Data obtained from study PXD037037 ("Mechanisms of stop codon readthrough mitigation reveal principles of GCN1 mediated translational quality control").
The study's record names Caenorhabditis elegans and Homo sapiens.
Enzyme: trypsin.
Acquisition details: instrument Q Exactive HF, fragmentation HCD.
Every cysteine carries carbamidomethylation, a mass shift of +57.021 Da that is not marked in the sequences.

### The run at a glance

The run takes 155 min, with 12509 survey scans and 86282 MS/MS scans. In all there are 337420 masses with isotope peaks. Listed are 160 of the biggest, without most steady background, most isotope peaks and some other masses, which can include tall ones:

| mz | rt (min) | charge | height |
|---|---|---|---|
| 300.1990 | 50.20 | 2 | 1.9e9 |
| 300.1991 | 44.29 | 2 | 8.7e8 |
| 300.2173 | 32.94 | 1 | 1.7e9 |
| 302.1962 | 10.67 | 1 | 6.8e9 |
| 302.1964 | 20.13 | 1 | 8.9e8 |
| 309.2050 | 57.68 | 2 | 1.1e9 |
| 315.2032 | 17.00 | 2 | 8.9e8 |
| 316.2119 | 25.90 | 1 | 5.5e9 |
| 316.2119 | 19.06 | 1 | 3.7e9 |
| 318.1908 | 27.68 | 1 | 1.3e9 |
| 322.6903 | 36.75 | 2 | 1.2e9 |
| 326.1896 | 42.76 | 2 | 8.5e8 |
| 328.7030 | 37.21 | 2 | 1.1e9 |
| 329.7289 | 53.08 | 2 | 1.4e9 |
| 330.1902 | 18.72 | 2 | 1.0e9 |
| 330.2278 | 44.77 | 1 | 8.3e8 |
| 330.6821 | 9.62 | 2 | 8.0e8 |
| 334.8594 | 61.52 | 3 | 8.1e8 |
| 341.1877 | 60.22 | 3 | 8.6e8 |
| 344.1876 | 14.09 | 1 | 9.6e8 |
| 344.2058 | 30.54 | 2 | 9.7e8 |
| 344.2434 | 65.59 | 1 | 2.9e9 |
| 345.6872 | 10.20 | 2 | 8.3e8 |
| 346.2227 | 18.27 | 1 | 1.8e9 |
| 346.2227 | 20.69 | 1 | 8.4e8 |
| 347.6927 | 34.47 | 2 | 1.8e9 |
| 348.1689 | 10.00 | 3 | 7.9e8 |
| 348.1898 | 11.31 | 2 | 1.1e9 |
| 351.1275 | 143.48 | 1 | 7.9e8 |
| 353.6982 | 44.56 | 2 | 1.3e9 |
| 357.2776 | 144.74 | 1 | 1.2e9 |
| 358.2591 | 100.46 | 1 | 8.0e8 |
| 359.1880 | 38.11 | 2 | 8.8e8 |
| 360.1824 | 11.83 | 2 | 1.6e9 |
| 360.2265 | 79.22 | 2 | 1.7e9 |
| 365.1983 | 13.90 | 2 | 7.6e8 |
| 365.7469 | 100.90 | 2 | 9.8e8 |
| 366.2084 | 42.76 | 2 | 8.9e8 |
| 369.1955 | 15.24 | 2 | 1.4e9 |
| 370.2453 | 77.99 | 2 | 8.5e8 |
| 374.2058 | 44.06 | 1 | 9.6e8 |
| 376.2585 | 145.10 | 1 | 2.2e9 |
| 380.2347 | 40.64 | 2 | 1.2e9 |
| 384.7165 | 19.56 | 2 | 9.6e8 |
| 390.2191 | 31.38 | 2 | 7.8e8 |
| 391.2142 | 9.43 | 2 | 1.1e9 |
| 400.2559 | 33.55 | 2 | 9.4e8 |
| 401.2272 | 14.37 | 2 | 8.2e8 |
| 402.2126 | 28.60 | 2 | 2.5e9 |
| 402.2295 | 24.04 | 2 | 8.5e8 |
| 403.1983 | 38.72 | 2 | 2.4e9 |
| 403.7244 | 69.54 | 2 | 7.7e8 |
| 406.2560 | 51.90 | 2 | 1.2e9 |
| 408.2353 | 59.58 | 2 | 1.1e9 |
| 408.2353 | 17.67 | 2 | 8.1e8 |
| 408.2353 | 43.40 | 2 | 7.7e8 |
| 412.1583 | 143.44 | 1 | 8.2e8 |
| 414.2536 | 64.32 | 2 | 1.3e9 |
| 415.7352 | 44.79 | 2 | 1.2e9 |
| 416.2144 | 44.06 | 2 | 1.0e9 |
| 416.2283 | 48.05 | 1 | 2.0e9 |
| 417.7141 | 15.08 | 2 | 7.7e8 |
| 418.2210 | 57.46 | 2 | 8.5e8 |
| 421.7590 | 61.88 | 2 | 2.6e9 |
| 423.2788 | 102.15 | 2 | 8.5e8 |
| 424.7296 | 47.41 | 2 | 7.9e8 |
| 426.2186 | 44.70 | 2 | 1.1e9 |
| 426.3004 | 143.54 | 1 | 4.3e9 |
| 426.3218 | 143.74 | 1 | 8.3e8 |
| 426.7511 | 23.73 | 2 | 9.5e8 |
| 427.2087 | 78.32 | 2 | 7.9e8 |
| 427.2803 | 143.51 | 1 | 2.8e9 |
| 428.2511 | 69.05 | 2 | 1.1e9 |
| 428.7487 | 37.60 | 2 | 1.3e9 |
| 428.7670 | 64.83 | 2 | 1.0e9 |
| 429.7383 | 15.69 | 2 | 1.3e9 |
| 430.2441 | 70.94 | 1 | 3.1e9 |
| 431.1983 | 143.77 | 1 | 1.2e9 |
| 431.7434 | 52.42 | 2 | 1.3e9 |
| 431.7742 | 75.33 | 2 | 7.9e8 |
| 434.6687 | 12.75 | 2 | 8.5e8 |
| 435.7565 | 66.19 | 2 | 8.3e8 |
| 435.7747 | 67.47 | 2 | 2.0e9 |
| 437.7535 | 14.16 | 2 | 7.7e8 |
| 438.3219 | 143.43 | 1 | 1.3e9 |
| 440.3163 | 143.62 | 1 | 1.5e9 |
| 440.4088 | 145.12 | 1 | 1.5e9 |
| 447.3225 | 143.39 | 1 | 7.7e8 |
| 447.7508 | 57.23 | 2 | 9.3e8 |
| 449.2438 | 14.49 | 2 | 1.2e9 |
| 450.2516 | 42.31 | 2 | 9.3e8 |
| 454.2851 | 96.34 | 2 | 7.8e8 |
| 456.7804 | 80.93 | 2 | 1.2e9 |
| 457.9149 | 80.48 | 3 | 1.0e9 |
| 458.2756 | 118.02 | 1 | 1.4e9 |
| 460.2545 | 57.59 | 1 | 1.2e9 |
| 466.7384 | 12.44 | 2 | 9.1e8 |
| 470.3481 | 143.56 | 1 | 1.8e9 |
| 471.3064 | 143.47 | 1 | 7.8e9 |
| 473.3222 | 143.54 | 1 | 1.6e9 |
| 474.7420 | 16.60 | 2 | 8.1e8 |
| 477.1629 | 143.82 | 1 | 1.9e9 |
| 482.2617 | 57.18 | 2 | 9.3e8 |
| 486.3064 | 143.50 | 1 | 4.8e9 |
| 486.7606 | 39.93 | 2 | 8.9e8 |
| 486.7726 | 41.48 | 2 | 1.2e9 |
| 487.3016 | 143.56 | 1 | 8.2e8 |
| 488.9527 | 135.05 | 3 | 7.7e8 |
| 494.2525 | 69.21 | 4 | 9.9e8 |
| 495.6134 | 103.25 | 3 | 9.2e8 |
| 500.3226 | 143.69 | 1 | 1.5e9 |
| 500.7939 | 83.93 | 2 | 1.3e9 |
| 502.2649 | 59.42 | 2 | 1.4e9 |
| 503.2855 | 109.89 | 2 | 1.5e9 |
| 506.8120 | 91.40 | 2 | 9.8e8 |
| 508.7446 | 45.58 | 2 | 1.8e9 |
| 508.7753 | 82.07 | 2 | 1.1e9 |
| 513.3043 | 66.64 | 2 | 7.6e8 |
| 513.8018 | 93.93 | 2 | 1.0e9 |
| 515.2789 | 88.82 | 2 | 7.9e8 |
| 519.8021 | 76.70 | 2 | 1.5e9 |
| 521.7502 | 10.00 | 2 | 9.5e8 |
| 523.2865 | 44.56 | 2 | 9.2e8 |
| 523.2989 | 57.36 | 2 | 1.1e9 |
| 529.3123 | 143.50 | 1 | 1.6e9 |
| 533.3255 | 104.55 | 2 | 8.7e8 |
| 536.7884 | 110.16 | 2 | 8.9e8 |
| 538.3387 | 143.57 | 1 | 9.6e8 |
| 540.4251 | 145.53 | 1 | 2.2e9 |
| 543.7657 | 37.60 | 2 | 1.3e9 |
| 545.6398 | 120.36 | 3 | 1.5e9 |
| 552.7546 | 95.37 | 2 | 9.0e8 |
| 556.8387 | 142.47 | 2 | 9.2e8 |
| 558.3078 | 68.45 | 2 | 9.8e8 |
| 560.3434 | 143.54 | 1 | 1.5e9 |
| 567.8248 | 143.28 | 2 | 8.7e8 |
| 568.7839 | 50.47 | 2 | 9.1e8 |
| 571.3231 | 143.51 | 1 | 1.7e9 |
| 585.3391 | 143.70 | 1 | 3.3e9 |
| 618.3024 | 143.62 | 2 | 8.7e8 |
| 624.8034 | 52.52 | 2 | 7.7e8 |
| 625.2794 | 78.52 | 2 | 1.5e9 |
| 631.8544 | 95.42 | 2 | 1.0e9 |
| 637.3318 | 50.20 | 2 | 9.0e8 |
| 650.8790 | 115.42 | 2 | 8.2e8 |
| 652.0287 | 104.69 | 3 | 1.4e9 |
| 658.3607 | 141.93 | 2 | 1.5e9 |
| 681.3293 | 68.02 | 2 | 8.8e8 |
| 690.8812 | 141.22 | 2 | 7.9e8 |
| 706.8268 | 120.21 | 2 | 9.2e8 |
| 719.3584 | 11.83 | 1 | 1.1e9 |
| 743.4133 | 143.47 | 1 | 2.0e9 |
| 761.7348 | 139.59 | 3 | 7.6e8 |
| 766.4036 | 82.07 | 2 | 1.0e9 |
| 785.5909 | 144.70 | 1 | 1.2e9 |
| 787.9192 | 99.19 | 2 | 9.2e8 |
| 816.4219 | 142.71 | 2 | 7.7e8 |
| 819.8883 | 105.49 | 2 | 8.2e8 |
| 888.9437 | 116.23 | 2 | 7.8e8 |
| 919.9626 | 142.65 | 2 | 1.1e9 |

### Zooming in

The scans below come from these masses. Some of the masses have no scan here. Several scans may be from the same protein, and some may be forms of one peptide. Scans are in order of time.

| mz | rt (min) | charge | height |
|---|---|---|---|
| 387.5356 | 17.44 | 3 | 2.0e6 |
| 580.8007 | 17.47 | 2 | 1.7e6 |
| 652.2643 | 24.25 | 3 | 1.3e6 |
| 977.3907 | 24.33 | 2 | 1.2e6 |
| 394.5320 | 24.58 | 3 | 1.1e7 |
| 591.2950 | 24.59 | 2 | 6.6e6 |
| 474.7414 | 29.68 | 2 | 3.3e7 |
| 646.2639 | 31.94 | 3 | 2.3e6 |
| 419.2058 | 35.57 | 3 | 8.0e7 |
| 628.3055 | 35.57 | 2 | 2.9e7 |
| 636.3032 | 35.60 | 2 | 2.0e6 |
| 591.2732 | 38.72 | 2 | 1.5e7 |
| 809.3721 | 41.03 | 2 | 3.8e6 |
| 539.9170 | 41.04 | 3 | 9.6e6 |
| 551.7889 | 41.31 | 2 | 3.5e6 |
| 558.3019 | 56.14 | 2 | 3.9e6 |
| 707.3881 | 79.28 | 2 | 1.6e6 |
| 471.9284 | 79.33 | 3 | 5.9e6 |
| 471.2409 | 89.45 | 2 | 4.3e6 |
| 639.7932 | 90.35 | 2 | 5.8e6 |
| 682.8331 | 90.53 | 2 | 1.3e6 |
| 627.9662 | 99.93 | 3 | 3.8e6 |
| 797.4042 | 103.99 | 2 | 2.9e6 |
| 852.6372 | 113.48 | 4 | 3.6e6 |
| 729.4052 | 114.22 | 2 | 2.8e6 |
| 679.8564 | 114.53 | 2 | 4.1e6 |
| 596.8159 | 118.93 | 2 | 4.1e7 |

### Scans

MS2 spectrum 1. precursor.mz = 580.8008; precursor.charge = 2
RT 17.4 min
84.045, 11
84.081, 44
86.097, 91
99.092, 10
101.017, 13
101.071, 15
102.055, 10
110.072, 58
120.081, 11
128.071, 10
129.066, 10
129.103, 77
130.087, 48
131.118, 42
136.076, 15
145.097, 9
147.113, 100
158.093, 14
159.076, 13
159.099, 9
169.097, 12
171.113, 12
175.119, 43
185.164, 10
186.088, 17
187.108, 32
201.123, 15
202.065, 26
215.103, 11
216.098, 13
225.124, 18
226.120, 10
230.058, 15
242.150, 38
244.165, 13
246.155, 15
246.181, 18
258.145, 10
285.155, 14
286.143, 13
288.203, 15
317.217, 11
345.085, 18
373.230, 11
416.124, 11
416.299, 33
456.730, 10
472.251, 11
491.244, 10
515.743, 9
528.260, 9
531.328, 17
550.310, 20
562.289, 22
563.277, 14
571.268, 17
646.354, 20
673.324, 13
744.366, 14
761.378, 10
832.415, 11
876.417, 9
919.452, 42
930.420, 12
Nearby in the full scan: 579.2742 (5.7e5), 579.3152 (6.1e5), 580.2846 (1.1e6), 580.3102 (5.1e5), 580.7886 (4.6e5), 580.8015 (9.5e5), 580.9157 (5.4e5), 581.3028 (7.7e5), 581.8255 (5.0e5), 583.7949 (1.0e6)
Matched peaks: y1 at 147.11, y3 at 416.30, y4 at 531.33, y5 at 646.35, y6 at 761.38, y7 at 832.42, y8 at 919.45, b2 at 242.15, y1-H2O at 129.10, y1-NH3 at 130.09, y9-NH3^2+ at 515.74, b2-NH3 at 225.12, Imm-Q-NH3 at 84.05, Imm-K-NH3 at 84.08, Imm-L/I at 86.10, Imm-Q at 101.07
Top hit: LQSADN(deam)DIRK
Posterior probability: 0.99
Alternatives: nothing close

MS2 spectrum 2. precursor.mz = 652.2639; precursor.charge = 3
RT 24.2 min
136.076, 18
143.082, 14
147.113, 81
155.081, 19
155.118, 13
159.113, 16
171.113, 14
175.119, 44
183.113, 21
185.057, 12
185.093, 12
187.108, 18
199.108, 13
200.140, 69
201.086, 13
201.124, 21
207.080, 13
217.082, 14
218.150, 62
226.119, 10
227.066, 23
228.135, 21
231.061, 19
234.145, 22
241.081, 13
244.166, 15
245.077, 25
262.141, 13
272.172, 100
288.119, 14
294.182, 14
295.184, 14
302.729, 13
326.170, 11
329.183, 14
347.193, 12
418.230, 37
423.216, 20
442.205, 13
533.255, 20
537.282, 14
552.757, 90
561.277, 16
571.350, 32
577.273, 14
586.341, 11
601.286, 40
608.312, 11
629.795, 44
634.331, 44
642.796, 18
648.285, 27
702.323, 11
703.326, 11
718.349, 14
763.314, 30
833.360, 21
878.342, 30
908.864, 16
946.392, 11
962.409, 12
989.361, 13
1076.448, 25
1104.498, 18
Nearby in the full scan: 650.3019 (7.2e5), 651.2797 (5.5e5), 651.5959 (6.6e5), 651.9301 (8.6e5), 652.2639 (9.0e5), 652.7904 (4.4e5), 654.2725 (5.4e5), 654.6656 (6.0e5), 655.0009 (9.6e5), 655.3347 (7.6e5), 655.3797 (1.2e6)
Matched peaks: y1 at 147.11, y2 at 218.15, y3 at 347.19, y4 at 418.23, y5 at 533.26, y6 at 648.29, y7 at 763.31, y8 at 878.34, b6 at 702.32, b8 at 946.39, y2-H2O at 200.14, y2-NH3 at 201.12, y3-H2O at 329.18, y9-H2O at 989.36, b4-CH4SO at 442.21, a2 at 207.08, int. PVE at 326.17, b6 isotope at 703.33
Top hit: M(ox)SDRPVEDEDDDDAEAK via the M+2 peak
Posterior probability: 0.85
Alternatives: MSDRP(ox)VEDEDDDDAEAK via the M+2 peak (0.10)

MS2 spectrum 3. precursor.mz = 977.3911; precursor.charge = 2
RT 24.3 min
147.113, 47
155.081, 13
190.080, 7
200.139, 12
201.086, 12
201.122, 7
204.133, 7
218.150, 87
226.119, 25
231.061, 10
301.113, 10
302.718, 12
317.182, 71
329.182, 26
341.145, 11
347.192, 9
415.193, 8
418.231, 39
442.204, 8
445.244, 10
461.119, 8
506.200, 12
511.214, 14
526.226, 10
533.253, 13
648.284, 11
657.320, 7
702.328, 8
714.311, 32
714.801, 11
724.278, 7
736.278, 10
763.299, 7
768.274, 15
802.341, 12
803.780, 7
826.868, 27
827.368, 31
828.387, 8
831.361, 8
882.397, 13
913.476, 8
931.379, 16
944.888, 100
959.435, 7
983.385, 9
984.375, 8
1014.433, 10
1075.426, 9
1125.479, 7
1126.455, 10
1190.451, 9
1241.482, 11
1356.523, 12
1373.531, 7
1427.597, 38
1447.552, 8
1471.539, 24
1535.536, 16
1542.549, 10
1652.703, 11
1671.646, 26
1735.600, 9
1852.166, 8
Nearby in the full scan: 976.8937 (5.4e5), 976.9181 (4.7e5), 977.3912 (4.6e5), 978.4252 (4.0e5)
Matched peaks: y1 at 147.11, y2 at 218.15, y3 at 347.19, y4 at 418.23, y5 at 533.25, y6 at 648.28, y7 at 763.30, y13 at 1447.55, y13^2+ at 724.28, y14^2+ at 802.34, b4 at 506.20, b6 at 702.33, b7 at 831.36, b9 at 1075.43, b10 at 1190.45, b13 at 1535.54, b13^2+ at 768.27, b14^2+ at 803.78, b15 at 1735.60, y2-H2O at 200.14, y2-NH3 at 201.12, y3-H2O at 329.18, b4-CH4SO at 442.20, b10-CH4SO at 1126.46, b11-CH4SO at 1241.48, b13-CH4SO at 1471.54, precursor-CH4SO^2+ at 944.89
Top hit: M(ox)SDRPVEDEDDDDAEAK via the M+1 peak
Posterior probability: 0.99
Alternatives: nothing close

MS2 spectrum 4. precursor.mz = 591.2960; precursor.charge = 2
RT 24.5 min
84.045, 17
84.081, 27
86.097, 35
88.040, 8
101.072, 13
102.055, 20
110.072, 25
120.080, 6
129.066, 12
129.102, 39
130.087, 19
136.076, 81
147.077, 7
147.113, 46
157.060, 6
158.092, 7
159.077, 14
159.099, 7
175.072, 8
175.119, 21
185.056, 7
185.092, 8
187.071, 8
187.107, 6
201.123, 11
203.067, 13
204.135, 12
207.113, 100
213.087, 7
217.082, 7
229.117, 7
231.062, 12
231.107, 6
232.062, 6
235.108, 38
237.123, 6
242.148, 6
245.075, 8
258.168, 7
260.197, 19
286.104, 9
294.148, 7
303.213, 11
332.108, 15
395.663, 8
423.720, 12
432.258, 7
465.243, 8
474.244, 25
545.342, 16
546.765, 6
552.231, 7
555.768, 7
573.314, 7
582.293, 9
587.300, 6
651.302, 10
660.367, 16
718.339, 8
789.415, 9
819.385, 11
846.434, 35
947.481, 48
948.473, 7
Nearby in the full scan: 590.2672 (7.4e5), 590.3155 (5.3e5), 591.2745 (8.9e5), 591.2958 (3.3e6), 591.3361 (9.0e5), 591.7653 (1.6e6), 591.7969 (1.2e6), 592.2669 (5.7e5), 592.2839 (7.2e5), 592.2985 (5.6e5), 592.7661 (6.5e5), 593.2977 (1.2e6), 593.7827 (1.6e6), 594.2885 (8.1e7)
Matched peaks: y1 at 147.11, y2 at 303.21, y3 at 432.26, y4 at 545.34, y5 at 660.37, y6 at 789.42, y7 at 846.43, y7^2+ at 423.72, y8 at 947.48, y8^2+ at 474.24, b2 at 235.11, y1-H2O at 129.10, y1-NH3 at 130.09, y8-H2O^2+ at 465.24, y9-H2O^2+ at 546.77, a2 at 207.11, precursor-H2O^2+ at 582.29, int. TG at 159.08, int. GE at 187.07, int. DI-CO at 201.12, int. ED-CO at 217.08, int. DI at 229.12, int. ED at 245.08, Imm-E-H2O at 84.05, Imm-K-NH3 at 84.08, Imm-L/I at 86.10, Imm-D at 88.04, Imm-E at 102.06, Imm-Y at 136.08
Top hit: AYTGEDIERK
Posterior probability: 0.99
Alternatives: nothing close

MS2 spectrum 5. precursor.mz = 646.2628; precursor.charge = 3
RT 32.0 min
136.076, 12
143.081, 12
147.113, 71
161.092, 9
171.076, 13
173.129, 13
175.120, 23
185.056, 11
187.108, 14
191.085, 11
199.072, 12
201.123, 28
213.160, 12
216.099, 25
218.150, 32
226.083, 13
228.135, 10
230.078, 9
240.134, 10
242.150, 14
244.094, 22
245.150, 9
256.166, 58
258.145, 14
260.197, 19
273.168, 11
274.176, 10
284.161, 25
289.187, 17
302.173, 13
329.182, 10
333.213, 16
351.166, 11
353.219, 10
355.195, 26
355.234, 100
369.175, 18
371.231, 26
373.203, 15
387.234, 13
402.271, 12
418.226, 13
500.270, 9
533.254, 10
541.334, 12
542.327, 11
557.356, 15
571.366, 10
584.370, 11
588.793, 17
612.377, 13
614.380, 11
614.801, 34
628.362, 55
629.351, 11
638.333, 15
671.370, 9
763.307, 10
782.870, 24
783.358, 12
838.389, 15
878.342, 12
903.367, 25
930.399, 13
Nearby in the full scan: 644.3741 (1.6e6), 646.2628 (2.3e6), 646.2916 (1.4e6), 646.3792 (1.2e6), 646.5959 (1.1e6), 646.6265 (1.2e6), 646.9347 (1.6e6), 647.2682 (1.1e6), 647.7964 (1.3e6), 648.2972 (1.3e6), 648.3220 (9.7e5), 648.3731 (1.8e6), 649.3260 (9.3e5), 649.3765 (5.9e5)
Matched peaks: y1 at 147.11, y2 at 218.15, y4 at 418.23, y5 at 533.25, y7 at 763.31, y8 at 878.34, y16^2+ at 903.37, b8 at 930.40, y2-NH3 at 201.12, y3-H2O at 329.18, a2 at 191.09
Top hit: MSDRPVEDEDDDDAEAK
Posterior probability: 0.99
Alternatives: nothing close

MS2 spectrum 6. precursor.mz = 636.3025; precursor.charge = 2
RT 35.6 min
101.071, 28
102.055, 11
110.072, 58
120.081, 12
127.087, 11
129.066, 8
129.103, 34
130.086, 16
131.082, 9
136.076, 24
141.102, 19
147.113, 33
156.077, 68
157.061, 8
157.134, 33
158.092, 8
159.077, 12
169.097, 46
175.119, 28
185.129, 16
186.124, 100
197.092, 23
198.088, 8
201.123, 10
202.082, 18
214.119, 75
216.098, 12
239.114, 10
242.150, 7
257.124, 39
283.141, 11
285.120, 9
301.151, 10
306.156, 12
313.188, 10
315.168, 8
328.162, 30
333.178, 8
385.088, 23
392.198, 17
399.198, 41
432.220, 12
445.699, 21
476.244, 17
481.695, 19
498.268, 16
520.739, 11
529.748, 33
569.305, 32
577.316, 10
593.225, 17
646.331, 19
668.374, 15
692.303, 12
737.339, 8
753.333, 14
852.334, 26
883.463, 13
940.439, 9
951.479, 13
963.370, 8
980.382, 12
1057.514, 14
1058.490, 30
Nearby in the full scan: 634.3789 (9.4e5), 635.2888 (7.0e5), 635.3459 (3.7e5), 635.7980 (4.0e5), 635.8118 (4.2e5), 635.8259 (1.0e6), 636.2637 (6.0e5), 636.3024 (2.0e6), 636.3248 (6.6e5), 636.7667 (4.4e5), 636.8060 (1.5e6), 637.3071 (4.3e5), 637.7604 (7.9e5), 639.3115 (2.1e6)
Matched peaks: y1 at 175.12, y5 at 577.32, y6 at 737.34, y7^2+ at 445.70, y9 at 1058.49, y9^2+ at 529.75, b2 at 214.12, y1-NH3 at 158.09, y9-H2O^2+ at 520.74, b2-NH3 at 197.09, a2 at 186.12, Imm-H at 110.07, Imm-F at 120.08
Top hit: NVPAH(ox)CSPAFR
Posterior probability: 0.60
Alternatives: NVPAHCSP(ox)AFR (0.20); NVP(ox)AHCSPAFR (0.05)

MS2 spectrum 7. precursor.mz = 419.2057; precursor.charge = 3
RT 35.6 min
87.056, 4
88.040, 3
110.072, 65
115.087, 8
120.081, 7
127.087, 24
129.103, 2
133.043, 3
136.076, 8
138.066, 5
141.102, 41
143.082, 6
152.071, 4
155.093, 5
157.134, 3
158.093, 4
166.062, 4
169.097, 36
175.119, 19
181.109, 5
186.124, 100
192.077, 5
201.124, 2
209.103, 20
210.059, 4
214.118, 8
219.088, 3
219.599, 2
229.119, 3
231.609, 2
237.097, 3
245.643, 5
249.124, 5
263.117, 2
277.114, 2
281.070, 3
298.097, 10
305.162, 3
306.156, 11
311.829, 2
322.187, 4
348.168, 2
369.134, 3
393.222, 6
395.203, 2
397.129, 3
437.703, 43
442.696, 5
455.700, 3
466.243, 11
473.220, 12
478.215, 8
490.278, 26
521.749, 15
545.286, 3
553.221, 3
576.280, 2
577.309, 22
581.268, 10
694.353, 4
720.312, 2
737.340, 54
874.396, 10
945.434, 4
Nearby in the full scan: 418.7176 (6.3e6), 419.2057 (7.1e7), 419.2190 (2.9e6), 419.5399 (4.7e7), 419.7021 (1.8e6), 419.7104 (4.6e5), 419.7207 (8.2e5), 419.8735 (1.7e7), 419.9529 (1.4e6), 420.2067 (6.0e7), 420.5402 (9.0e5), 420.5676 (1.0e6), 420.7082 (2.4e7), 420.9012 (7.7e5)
Matched peaks: y1 at 175.12, y2 at 322.19, y3 at 393.22, y4 at 490.28, y4^2+ at 245.64, y5 at 577.31, y6 at 737.34, y7 at 874.40, y7^2+ at 437.70, y8 at 945.43, y8^2+ at 473.22, y9^2+ at 521.75, y9^3+ at 348.17, b2 at 214.12, y1-NH3 at 158.09, y2-NH3 at 305.16, y6-NH3 at 720.31, a1 at 87.06, a2 at 186.12, int. PA-CO at 141.10, int. PA at 169.10, int. AH-CO at 181.11, int. AH at 209.10, int. HC at 298.10, int. PAH at 306.16, int. AHC at 369.13, int. PAHCS at 553.22, Imm-H at 110.07, Imm-F at 120.08, Imm-C(cam) at 133.04
Top hit: NVPAHCSPAFR
Posterior probability: 0.99
Alternatives: nothing close

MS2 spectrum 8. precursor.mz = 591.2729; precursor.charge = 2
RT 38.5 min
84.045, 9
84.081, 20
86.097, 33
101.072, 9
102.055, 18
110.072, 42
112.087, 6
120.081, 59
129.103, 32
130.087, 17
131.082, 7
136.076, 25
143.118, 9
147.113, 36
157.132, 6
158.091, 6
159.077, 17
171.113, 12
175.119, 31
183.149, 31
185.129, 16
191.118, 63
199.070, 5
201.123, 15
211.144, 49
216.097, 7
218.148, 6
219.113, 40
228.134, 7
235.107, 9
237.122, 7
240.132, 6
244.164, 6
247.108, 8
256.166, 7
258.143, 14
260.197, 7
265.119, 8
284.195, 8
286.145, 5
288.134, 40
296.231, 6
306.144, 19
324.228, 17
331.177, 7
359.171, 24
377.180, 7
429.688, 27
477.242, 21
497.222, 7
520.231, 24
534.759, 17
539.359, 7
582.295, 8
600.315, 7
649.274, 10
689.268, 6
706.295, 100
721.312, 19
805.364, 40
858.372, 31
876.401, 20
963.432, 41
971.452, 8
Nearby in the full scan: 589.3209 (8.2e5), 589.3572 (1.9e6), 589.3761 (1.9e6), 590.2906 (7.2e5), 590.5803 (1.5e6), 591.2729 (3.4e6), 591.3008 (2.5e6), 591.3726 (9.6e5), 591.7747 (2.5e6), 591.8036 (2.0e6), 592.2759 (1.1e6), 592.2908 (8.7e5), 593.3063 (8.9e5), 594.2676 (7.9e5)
Matched peaks: y1 at 175.12, y4 at 520.23, y5 at 649.27, y6 at 706.30, y7 at 805.36, y8 at 876.40, y9 at 963.43, b2 at 219.11, b3 at 306.14, b4 at 377.18, y1-NH3 at 158.09, y6-NH3 at 689.27, b3-H2O at 288.13, b4-H2O at 359.17, a2 at 191.12, int. SA-CO at 131.08, int. AV-CO at 143.12, int. SA at 159.08, int. AV at 171.11, int. AVG at 228.13, int. FS at 235.11, int. SAV at 258.14, Imm-E-H2O at 84.05, Imm-Q at 101.07, Imm-E at 102.06, Imm-R-NH3 at 112.09, Imm-F at 120.08
Top hit: AFSAVGEGCQR
Posterior probability: 0.99
Alternatives: nothing close

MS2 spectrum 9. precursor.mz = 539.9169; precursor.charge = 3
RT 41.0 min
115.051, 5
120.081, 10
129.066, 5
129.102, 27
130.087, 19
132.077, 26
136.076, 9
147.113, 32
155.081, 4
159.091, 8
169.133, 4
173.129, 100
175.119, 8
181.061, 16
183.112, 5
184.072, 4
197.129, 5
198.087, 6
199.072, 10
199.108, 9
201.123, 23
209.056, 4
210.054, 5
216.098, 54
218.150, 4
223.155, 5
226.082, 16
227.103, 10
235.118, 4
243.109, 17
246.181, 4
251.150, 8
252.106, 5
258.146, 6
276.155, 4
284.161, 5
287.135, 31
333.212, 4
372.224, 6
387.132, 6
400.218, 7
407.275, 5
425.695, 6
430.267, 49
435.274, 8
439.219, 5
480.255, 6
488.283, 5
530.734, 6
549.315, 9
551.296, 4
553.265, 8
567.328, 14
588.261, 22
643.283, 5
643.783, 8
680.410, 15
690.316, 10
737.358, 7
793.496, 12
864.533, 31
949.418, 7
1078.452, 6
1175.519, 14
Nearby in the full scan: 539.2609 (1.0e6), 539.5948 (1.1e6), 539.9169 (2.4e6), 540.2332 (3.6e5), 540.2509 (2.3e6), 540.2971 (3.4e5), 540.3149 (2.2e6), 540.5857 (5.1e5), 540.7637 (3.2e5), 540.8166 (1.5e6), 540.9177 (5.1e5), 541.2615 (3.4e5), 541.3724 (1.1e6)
Matched peaks: y1 at 147.11, y2 at 276.16, y3 at 439.22, y4 at 553.27, y5 at 690.32, y7 at 949.42, y9 at 1175.52, y9^2+ at 588.26, b2 at 201.12, y1-H2O at 129.10, y1-NH3 at 130.09, y2-H2O at 258.15, y8-H2O^2+ at 530.73, y10-H2O^2+ at 643.28, y10-NH3^2+ at 643.78, b2-H2O at 183.11, a2 at 173.13, int. PEC at 387.13, Imm-Y at 136.08
Top hit: SLNQPECVHNYEK
Posterior probability: 0.99
Alternatives: nothing close

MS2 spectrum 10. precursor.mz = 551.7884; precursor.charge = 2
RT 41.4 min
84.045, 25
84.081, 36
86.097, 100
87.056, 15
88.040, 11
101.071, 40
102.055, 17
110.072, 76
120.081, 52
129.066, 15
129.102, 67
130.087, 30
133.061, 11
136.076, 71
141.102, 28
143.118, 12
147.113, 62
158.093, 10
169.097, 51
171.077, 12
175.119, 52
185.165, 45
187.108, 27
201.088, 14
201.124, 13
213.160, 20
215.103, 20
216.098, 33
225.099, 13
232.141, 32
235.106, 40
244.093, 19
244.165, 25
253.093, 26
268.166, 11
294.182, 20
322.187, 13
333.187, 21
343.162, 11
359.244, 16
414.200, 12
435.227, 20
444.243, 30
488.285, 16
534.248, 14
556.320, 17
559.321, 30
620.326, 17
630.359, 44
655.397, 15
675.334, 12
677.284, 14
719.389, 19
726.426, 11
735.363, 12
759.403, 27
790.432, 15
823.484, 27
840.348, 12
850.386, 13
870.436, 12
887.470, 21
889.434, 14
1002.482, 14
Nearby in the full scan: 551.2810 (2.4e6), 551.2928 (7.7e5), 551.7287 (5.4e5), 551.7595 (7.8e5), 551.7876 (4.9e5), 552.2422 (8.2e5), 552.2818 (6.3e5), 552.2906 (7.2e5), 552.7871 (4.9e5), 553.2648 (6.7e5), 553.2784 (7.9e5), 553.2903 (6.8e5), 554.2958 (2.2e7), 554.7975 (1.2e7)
Matched peaks: y1 at 175.12, y6 at 719.39, y7 at 790.43, y8 at 887.47, y8^2+ at 444.24, b2 at 216.10, y1-NH3 at 158.09, y5-CH4SO at 556.32, y7-CH4SO at 726.43, y8-CH4SO at 823.48, Imm-L/I at 86.10, Imm-N at 87.06
Top hit: TNPAVLM(ox)NAR
Posterior probability: 0.90
Alternatives: nothing close
Probable second peptide in the scan: VDQEAAELAR, 2+, precursor 551.28. Ions: b2 at 215.10, b3 at 343.16, y3 at 359.24, y4 at 488.29, y5 at 559.32, y6 at 630.36, y7 at 759.40, y9 at 1002.48

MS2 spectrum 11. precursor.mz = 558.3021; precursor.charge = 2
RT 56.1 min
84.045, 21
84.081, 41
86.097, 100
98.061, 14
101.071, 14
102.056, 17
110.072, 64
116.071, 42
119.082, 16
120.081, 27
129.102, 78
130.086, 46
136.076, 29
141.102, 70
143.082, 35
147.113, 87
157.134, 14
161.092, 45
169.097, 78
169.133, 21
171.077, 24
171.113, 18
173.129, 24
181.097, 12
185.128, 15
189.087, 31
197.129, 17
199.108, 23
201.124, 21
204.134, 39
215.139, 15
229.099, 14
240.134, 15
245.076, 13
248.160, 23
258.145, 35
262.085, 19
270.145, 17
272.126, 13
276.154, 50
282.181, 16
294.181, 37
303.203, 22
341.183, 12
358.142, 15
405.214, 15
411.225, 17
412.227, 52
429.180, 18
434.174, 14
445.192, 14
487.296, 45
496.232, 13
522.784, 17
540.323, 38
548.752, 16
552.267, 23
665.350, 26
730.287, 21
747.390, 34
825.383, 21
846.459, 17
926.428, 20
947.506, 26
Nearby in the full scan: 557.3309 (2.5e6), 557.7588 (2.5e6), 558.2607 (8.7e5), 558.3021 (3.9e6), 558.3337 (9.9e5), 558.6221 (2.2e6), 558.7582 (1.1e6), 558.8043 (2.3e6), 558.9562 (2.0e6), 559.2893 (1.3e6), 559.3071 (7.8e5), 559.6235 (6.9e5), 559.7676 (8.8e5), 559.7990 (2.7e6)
Matched peaks: y1 at 147.11, y2 at 204.13, y3 at 303.20, y7 at 747.39, y8 at 846.46, y9 at 947.51, y10^2+ at 522.78, b2 at 169.10, b3 at 270.15, y1-H2O at 129.10, y1-NH3 at 130.09, a2 at 141.10, int. VTED at 445.19, Imm-E-H2O at 84.05, Imm-K-NH3 at 84.08, Imm-E at 102.06
Top hit: APTVTEDVVGK
Posterior probability: 0.99
Alternatives: nothing close

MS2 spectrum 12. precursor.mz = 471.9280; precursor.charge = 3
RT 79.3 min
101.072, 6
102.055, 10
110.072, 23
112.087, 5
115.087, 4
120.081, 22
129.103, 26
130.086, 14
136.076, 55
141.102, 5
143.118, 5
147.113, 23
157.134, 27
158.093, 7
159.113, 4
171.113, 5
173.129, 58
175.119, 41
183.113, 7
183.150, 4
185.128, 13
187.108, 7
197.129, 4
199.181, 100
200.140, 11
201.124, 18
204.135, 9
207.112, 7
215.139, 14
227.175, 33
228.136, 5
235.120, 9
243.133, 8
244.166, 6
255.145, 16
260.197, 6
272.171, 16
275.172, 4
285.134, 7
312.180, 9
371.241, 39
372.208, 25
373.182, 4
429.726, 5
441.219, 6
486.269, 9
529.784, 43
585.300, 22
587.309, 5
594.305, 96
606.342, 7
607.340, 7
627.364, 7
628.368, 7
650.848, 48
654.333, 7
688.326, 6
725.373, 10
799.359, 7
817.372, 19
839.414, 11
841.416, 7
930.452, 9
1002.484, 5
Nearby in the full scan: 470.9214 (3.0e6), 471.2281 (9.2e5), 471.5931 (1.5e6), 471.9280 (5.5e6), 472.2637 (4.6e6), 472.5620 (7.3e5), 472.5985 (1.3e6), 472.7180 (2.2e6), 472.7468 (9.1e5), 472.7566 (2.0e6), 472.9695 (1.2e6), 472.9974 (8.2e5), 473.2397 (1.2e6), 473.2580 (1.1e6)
Matched peaks: y1 at 175.12, y2 at 272.17, y3 at 371.24, y4 at 486.27, y5 at 587.31, y6^2+ at 372.21, y7^2+ at 429.73, y9^2+ at 529.78, y10^2+ at 594.31, y11^2+ at 650.85, b2 at 227.18, y1-NH3 at 158.09, y2-NH3 at 255.15, y7-NH3 at 841.42, y10-H2O^2+ at 585.30, a2 at 199.18, int. SL-CO at 173.13, int. SL-H2O at 183.11, int. VP at 197.13, int. SL at 201.12, int. LE-CO at 215.14, int. LE at 243.13, int. DRT at 373.18, Imm-E at 102.06, Imm-R-NH3 at 112.09
Top hit: LLESLDRTDVPR
Posterior probability: 0.99
Alternatives: nothing close

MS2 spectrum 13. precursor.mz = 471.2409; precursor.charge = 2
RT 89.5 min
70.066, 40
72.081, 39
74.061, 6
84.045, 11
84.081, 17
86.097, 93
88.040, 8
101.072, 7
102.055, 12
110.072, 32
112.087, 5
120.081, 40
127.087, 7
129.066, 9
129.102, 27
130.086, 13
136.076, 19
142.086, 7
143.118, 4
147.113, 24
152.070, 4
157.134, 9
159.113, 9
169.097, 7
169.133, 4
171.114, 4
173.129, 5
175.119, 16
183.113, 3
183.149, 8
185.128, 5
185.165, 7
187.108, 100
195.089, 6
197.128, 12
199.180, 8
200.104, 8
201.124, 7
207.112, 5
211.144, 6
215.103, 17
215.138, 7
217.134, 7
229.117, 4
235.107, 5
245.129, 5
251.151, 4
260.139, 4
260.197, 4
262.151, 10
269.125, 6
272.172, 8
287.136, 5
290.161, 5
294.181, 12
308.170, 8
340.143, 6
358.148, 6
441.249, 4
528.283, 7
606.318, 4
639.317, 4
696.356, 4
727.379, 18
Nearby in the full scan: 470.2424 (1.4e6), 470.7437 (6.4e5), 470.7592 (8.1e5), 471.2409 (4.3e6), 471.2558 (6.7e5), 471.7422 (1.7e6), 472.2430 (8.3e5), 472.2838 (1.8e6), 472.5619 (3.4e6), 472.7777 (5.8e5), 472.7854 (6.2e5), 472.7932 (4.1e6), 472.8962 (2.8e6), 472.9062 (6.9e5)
Matched peaks: y1 at 147.11, y2 at 294.18, y3 at 441.25, y4 at 528.28, y6 at 727.38, b2 at 215.10, y1-H2O at 129.10, y1-NH3 at 130.09, y5-NH3 at 639.32, a1 at 88.04, a2 at 187.11, int. AQS-H2O at 269.13, int. AQS at 287.14, Imm-V at 72.08, Imm-Q-NH3 at 84.05, Imm-K-NH3 at 84.08, Imm-Q at 101.07, Imm-F at 120.08
Top hit: DVAQSFFK
Posterior probability: 0.98
Alternatives: nothing close

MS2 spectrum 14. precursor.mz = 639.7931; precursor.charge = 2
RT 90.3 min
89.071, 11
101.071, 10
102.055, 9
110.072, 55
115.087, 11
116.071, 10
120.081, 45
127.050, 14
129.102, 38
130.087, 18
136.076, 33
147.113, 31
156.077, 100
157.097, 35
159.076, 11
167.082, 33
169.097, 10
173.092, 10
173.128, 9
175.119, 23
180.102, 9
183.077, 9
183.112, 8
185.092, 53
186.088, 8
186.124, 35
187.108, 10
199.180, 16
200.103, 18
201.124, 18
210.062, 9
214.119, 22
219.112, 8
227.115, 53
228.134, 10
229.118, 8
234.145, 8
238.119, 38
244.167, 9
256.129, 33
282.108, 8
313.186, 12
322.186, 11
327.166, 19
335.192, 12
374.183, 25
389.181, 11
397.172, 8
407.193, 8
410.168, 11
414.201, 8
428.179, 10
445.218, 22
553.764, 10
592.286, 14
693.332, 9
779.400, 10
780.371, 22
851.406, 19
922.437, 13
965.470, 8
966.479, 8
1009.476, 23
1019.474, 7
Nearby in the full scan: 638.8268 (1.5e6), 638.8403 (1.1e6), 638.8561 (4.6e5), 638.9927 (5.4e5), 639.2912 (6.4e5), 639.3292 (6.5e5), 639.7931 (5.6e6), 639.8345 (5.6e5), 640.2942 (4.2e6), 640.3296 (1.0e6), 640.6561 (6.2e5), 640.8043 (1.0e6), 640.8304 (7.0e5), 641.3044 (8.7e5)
Matched peaks: y1 at 156.08, y2 at 227.12, y3 at 374.18, y4 at 445.22, y5 at 592.29, y6 at 693.33, y7 at 780.37, y8 at 851.41, y9 at 922.44, y10 at 1009.48, y11^2+ at 553.76, b5 at 428.18, b5-H2O at 410.17, int. PSA-H2O at 238.12, int. PSA at 256.13, int. PSAA at 327.17, int. ASTF at 407.19, int. PSAAS at 414.20, Imm-H at 110.07, Imm-F at 120.08
Top hit: GDPSAASTFAFAH
Posterior probability: 0.99
Alternatives: nothing close

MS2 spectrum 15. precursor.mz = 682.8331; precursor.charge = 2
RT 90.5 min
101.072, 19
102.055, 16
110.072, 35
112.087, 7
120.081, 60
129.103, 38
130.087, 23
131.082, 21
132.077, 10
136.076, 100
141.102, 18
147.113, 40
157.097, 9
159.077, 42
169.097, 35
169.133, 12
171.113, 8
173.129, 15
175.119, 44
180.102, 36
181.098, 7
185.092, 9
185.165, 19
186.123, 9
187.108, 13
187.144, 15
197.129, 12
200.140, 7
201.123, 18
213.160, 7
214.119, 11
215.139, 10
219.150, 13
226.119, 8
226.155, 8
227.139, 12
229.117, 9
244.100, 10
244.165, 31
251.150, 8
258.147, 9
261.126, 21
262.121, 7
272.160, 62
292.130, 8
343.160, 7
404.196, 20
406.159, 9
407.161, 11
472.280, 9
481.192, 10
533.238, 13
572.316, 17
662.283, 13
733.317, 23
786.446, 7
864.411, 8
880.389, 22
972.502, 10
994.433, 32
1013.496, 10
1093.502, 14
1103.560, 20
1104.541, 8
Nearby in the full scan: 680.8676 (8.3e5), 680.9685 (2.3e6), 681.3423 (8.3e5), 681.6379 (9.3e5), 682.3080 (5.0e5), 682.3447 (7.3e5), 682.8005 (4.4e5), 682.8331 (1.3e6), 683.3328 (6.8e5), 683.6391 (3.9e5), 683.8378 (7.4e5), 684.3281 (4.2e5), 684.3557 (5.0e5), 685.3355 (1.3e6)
Matched peaks: y1 at 147.11, y2 at 244.17, y3 at 404.20, y4 at 533.24, y5 at 662.28, y6 at 733.32, y7 at 880.39, y8 at 994.43, y9 at 1093.50, b2 at 159.08, b3 at 272.16, y1-H2O at 129.10, y1-NH3 at 130.09, y2-H2O at 226.16, y2-NH3 at 227.14, a2 at 131.08, Imm-E at 102.06, Imm-F at 120.08
Top hit: SALVNFAEECPK
Posterior probability: 0.99
Alternatives: nothing close

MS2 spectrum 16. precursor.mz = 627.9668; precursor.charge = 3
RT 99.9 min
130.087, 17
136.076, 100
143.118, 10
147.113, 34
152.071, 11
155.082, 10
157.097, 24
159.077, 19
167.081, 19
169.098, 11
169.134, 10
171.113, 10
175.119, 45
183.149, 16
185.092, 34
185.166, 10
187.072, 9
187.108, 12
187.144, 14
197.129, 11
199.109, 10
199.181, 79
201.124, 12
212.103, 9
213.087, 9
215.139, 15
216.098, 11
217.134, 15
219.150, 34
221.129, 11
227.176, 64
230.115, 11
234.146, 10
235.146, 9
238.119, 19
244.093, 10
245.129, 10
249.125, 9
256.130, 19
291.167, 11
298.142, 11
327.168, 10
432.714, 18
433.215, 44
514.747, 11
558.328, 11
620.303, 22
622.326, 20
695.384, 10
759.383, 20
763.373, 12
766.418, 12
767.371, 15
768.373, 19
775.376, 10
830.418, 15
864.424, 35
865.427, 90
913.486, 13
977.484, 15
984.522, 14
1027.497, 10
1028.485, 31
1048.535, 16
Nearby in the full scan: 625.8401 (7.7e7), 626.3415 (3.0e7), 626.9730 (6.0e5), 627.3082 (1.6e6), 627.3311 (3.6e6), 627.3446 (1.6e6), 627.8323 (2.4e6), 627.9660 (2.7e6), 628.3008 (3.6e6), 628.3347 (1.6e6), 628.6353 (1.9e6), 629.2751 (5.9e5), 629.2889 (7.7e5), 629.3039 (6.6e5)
Relative to scan 14, the neutral mass is about 603.31 Da heavier. Moved by the same mass: that scan's y1 to 759.38 (y7 here), y2 to 830.42 (y8 here), y3 to 977.48 (y9 here), y4 to 1048.54 (y10 here).
Matched peaks: y1 at 147.11, y2 at 234.15, y3 at 291.17, y6 at 622.33, y7 at 759.38, y8 at 830.42, y9 at 977.48, y10 at 1048.54, y15^2+ at 763.37, y1-NH3 at 130.09, y6-CH4SO at 558.33, y7-CH4SO at 695.38, y8-CH4SO at 766.42, y9-CH4SO at 913.49, y10-CH4SO at 984.52
Top hit: GDPSAASTFAFAHAM(ox)IGSK
Posterior probability: 0.90
Alternatives: nothing close

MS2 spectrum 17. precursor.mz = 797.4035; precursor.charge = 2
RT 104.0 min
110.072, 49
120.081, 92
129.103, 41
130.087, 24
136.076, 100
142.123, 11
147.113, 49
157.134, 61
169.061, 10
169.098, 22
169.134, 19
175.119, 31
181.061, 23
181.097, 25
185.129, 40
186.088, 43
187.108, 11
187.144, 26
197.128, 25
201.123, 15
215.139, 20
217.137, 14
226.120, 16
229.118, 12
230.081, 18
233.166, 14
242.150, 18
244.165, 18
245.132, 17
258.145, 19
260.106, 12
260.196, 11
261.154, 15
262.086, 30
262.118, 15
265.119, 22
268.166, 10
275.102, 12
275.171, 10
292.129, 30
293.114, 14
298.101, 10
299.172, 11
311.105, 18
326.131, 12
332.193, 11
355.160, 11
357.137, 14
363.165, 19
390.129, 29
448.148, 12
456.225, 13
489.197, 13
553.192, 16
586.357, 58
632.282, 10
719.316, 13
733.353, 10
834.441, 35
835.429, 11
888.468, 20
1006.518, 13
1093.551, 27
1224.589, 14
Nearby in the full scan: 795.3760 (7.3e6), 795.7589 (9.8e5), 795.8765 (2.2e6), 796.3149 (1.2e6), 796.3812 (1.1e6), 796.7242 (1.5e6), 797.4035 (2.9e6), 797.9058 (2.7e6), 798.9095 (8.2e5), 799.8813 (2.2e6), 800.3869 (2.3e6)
Matched peaks: y1 at 147.11, y2 at 275.17, y5 at 586.36, y9 at 1006.52, y10 at 1093.55, y11 at 1224.59, b2 at 185.13, b3 at 242.15, y1-H2O at 129.10, y1-NH3 at 130.09, y2-NH3 at 258.15, a2 at 157.13, int. IGQ at 299.17, Imm-F at 120.08
Top hit: AIGQMSSDFAPTLQK
Posterior probability: 0.99
Alternatives: nothing close

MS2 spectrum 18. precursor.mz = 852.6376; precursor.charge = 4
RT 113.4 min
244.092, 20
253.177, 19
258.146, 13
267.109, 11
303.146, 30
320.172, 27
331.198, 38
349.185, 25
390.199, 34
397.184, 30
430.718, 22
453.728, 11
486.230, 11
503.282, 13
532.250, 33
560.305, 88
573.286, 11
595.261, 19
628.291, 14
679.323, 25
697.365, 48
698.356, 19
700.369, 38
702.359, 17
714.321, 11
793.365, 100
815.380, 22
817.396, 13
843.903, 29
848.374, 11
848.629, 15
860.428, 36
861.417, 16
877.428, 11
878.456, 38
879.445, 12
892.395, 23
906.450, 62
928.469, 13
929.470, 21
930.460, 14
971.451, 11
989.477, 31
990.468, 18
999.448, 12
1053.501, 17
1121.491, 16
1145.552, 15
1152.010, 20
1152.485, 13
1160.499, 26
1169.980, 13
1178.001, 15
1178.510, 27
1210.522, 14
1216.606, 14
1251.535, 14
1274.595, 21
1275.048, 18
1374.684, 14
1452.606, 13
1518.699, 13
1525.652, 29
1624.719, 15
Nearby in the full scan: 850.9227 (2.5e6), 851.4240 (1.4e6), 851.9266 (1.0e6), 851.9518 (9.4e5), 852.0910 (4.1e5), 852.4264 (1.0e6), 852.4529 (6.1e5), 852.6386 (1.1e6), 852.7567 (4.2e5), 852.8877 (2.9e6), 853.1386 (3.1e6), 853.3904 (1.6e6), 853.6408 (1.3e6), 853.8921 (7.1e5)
Matched peaks: y4 at 390.20, y5 at 503.28, y6 at 560.31, y7 at 697.37, y7^2+ at 349.19, y8 at 860.43, y8^2+ at 430.72, y9 at 989.48, y11 at 1145.55, y11^2+ at 573.29, y12 at 1274.60, y16^2+ at 892.40, y16^3+ at 595.26, y17^3+ at 628.29, y18^2+ at 999.45, y21^2+ at 1178.00, y22^2+ at 1251.54, b2 at 320.17, b4 at 532.25, b5 at 679.32, b6 at 793.37, b6^2+ at 397.18, b7 at 906.45, b7^2+ at 453.73, b8 at 1053.50, b12 at 1525.65, b13 at 1624.72, b19^2+ at 1160.50, y2-H2O at 258.15, y9-H2O at 971.45, y9-H2O^2+ at 486.23, b2-NH3 at 303.15, a7 at 878.46, precursor-NH3^4+ at 848.37, int. NE at 244.09, int. HE at 267.11, precursor-NH3^4+ isotope at 848.63, y21^2+ isotope at 1178.51
Top hit: YRPDFNIFNNEDVHENEEGVEYHGIGGEK
Posterior probability: 0.99
Alternatives: nothing close

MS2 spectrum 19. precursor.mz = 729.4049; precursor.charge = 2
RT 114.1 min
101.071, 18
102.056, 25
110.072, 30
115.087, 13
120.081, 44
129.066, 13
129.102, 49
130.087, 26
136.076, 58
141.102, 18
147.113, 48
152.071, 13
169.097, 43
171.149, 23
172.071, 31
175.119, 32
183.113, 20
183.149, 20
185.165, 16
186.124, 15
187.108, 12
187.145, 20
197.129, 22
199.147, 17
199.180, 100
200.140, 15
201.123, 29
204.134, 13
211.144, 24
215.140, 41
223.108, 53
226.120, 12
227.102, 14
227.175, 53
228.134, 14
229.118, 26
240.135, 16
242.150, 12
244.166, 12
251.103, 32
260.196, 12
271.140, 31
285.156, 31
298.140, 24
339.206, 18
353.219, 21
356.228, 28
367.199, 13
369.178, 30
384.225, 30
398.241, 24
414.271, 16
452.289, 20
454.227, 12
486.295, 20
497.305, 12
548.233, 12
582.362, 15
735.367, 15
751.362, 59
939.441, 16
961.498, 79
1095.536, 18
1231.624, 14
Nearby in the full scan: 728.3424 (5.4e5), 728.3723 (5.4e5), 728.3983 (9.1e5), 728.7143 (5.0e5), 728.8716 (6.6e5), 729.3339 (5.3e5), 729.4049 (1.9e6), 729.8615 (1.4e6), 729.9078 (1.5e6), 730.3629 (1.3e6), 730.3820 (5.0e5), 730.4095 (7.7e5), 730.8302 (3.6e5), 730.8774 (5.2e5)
Matched peaks: y1 at 147.11, y2 at 204.13, y3 at 367.20, y7 at 751.36, y9 at 961.50, y12 at 1231.62, b2 at 227.18, b4 at 398.24, b5 at 497.31, y1-H2O at 129.10, y1-NH3 at 130.09, y2-H2O at 186.12, y2-NH3 at 187.11, a2 at 199.18, int. GNV at 271.14, int. IGN at 285.16, int. IGNV at 384.23, int. P(ox)AEAY at 548.23, Imm-E at 102.06, Imm-Y at 136.08
Top hit: IIGNVPLP(ox)AEAYGK
Posterior probability: 0.30
Alternatives: IIGNVP(ox)LPAEAYGK (0.05); something else (0.65)

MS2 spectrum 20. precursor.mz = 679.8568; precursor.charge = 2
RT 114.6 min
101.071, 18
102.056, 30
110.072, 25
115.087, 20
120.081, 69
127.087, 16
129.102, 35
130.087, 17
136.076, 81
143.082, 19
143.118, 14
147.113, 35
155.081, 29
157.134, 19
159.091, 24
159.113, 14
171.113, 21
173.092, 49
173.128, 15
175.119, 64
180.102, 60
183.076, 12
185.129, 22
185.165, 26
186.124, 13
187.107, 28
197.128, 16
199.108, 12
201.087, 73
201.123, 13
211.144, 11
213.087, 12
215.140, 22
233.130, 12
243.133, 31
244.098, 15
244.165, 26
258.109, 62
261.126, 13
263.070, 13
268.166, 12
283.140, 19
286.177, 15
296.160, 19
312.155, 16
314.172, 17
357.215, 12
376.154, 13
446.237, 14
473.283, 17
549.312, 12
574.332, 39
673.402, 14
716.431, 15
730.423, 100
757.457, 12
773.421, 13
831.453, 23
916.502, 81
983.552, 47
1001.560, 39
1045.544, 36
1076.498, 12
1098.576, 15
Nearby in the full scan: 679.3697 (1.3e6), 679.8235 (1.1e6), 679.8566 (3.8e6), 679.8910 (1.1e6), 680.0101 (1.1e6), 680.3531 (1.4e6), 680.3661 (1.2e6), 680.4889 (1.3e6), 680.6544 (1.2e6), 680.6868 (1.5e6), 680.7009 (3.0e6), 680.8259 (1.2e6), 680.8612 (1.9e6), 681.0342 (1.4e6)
Matched peaks: y1 at 175.12, y7 at 757.46, y9 at 983.55, y10 at 1098.58, b2 at 261.13, b3 at 376.15, b2-CH4SO at 197.13, b3-CH4SO at 312.16, a2 at 233.13, Imm-E at 102.06
Top hit: LM(ox)DPELAVDALR
Posterior probability: 0.90
Alternatives: nothing close

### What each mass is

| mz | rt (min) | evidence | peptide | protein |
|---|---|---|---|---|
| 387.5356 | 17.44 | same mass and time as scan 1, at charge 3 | LQSADN(deam)DIRK | imb-3 |
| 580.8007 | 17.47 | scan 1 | LQSADN(deam)DIRK | imb-3 |
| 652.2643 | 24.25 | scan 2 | M(ox)SDRPVEDEDDDDAEAK via the M+2 peak (site uncertain) | imb-3 |
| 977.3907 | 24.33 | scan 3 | M(ox)SDRPVEDEDDDDAEAK via the M+1 peak | imb-3 |
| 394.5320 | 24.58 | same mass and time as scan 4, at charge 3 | AYTGEDIERK | Protein sleepless (P91372) |
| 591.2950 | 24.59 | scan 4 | AYTGEDIERK | Protein sleepless (P91372) |
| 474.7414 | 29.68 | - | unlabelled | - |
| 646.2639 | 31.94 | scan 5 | MSDRPVEDEDDDDAEAK | imb-3 |
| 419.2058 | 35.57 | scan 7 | NVPAHCSPAFR | rps-11 |
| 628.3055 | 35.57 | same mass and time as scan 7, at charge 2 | NVPAHCSPAFR | rps-11 |
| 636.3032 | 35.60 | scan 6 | NVPAH(ox)CSPAFR (site uncertain) | rps-11 |
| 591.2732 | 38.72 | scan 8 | AFSAVGEGCQR | imb-3 |
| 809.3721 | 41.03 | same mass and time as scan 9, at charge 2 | SLNQPECVHNYEK | Protein sleepless (P91372) |
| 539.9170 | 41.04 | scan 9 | SLNQPECVHNYEK | Protein sleepless (P91372) |
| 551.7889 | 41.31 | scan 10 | TNPAVLM(ox)NAR | fis-2 |
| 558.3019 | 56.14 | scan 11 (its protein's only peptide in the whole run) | APTVTEDVVGK | shc-1 (rests on one peptide) |
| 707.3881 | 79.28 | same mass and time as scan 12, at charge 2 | LLESLDRTDVPR | imb-3 |
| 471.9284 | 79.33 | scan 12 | LLESLDRTDVPR | imb-3 |
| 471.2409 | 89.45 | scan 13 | DVAQSFFK | dpy-28 |
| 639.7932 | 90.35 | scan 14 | GDPSAASTFAFAH | fis-2 |
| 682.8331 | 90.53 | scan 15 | SALVNFAEECPK | imb-3 |
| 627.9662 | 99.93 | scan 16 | GDPSAASTFAFAHAM(ox)IGSK | fis-2 |
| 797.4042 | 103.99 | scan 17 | AIGQMSSDFAPTLQK | imb-3 |
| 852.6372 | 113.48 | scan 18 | YRPDFNIFNNEDVHENEEGVEYHGIGGEK | imb-3 |
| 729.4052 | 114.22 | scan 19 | IIGNVPLP(ox)AEAYGK (only a guess) | imb-3, if the peptide is right |
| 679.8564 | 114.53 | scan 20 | LM(ox)DPELAVDALR | dpy-28 |
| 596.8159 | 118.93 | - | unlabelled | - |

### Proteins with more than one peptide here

- Scans 1, 2, 3, 5, 8, 12, 15, 17 and 18: 7 peptides of Importin N-terminal domain-containing protein (imb-3, Q9N5V3). These scans cover residues 13-22, 378-388, 419-433, 443-454, 461-472, 628-656 and 798-814 of its 1092 residues. Scan 19 may belong here too.
- Scans 4 and 9: 2 peptides of Protein sleepless (CELE_K11H12.7, P91372). These scans cover residues 24-36 and 75-84 of its 127 residues.
- Scans 10, 14 and 16: 3 peptides of FIS1-related protein fis-2 (fis-2, Q6AHP8). These scans cover residues 11-20 and 30-48 of its 151 residues.
- Scans 13 and 20: 2 peptides of Condensin complex subunit 1 (dpy-28, Q9U2M1). These scans cover residues 883-894 and 1255-1262 of its 1499 residues.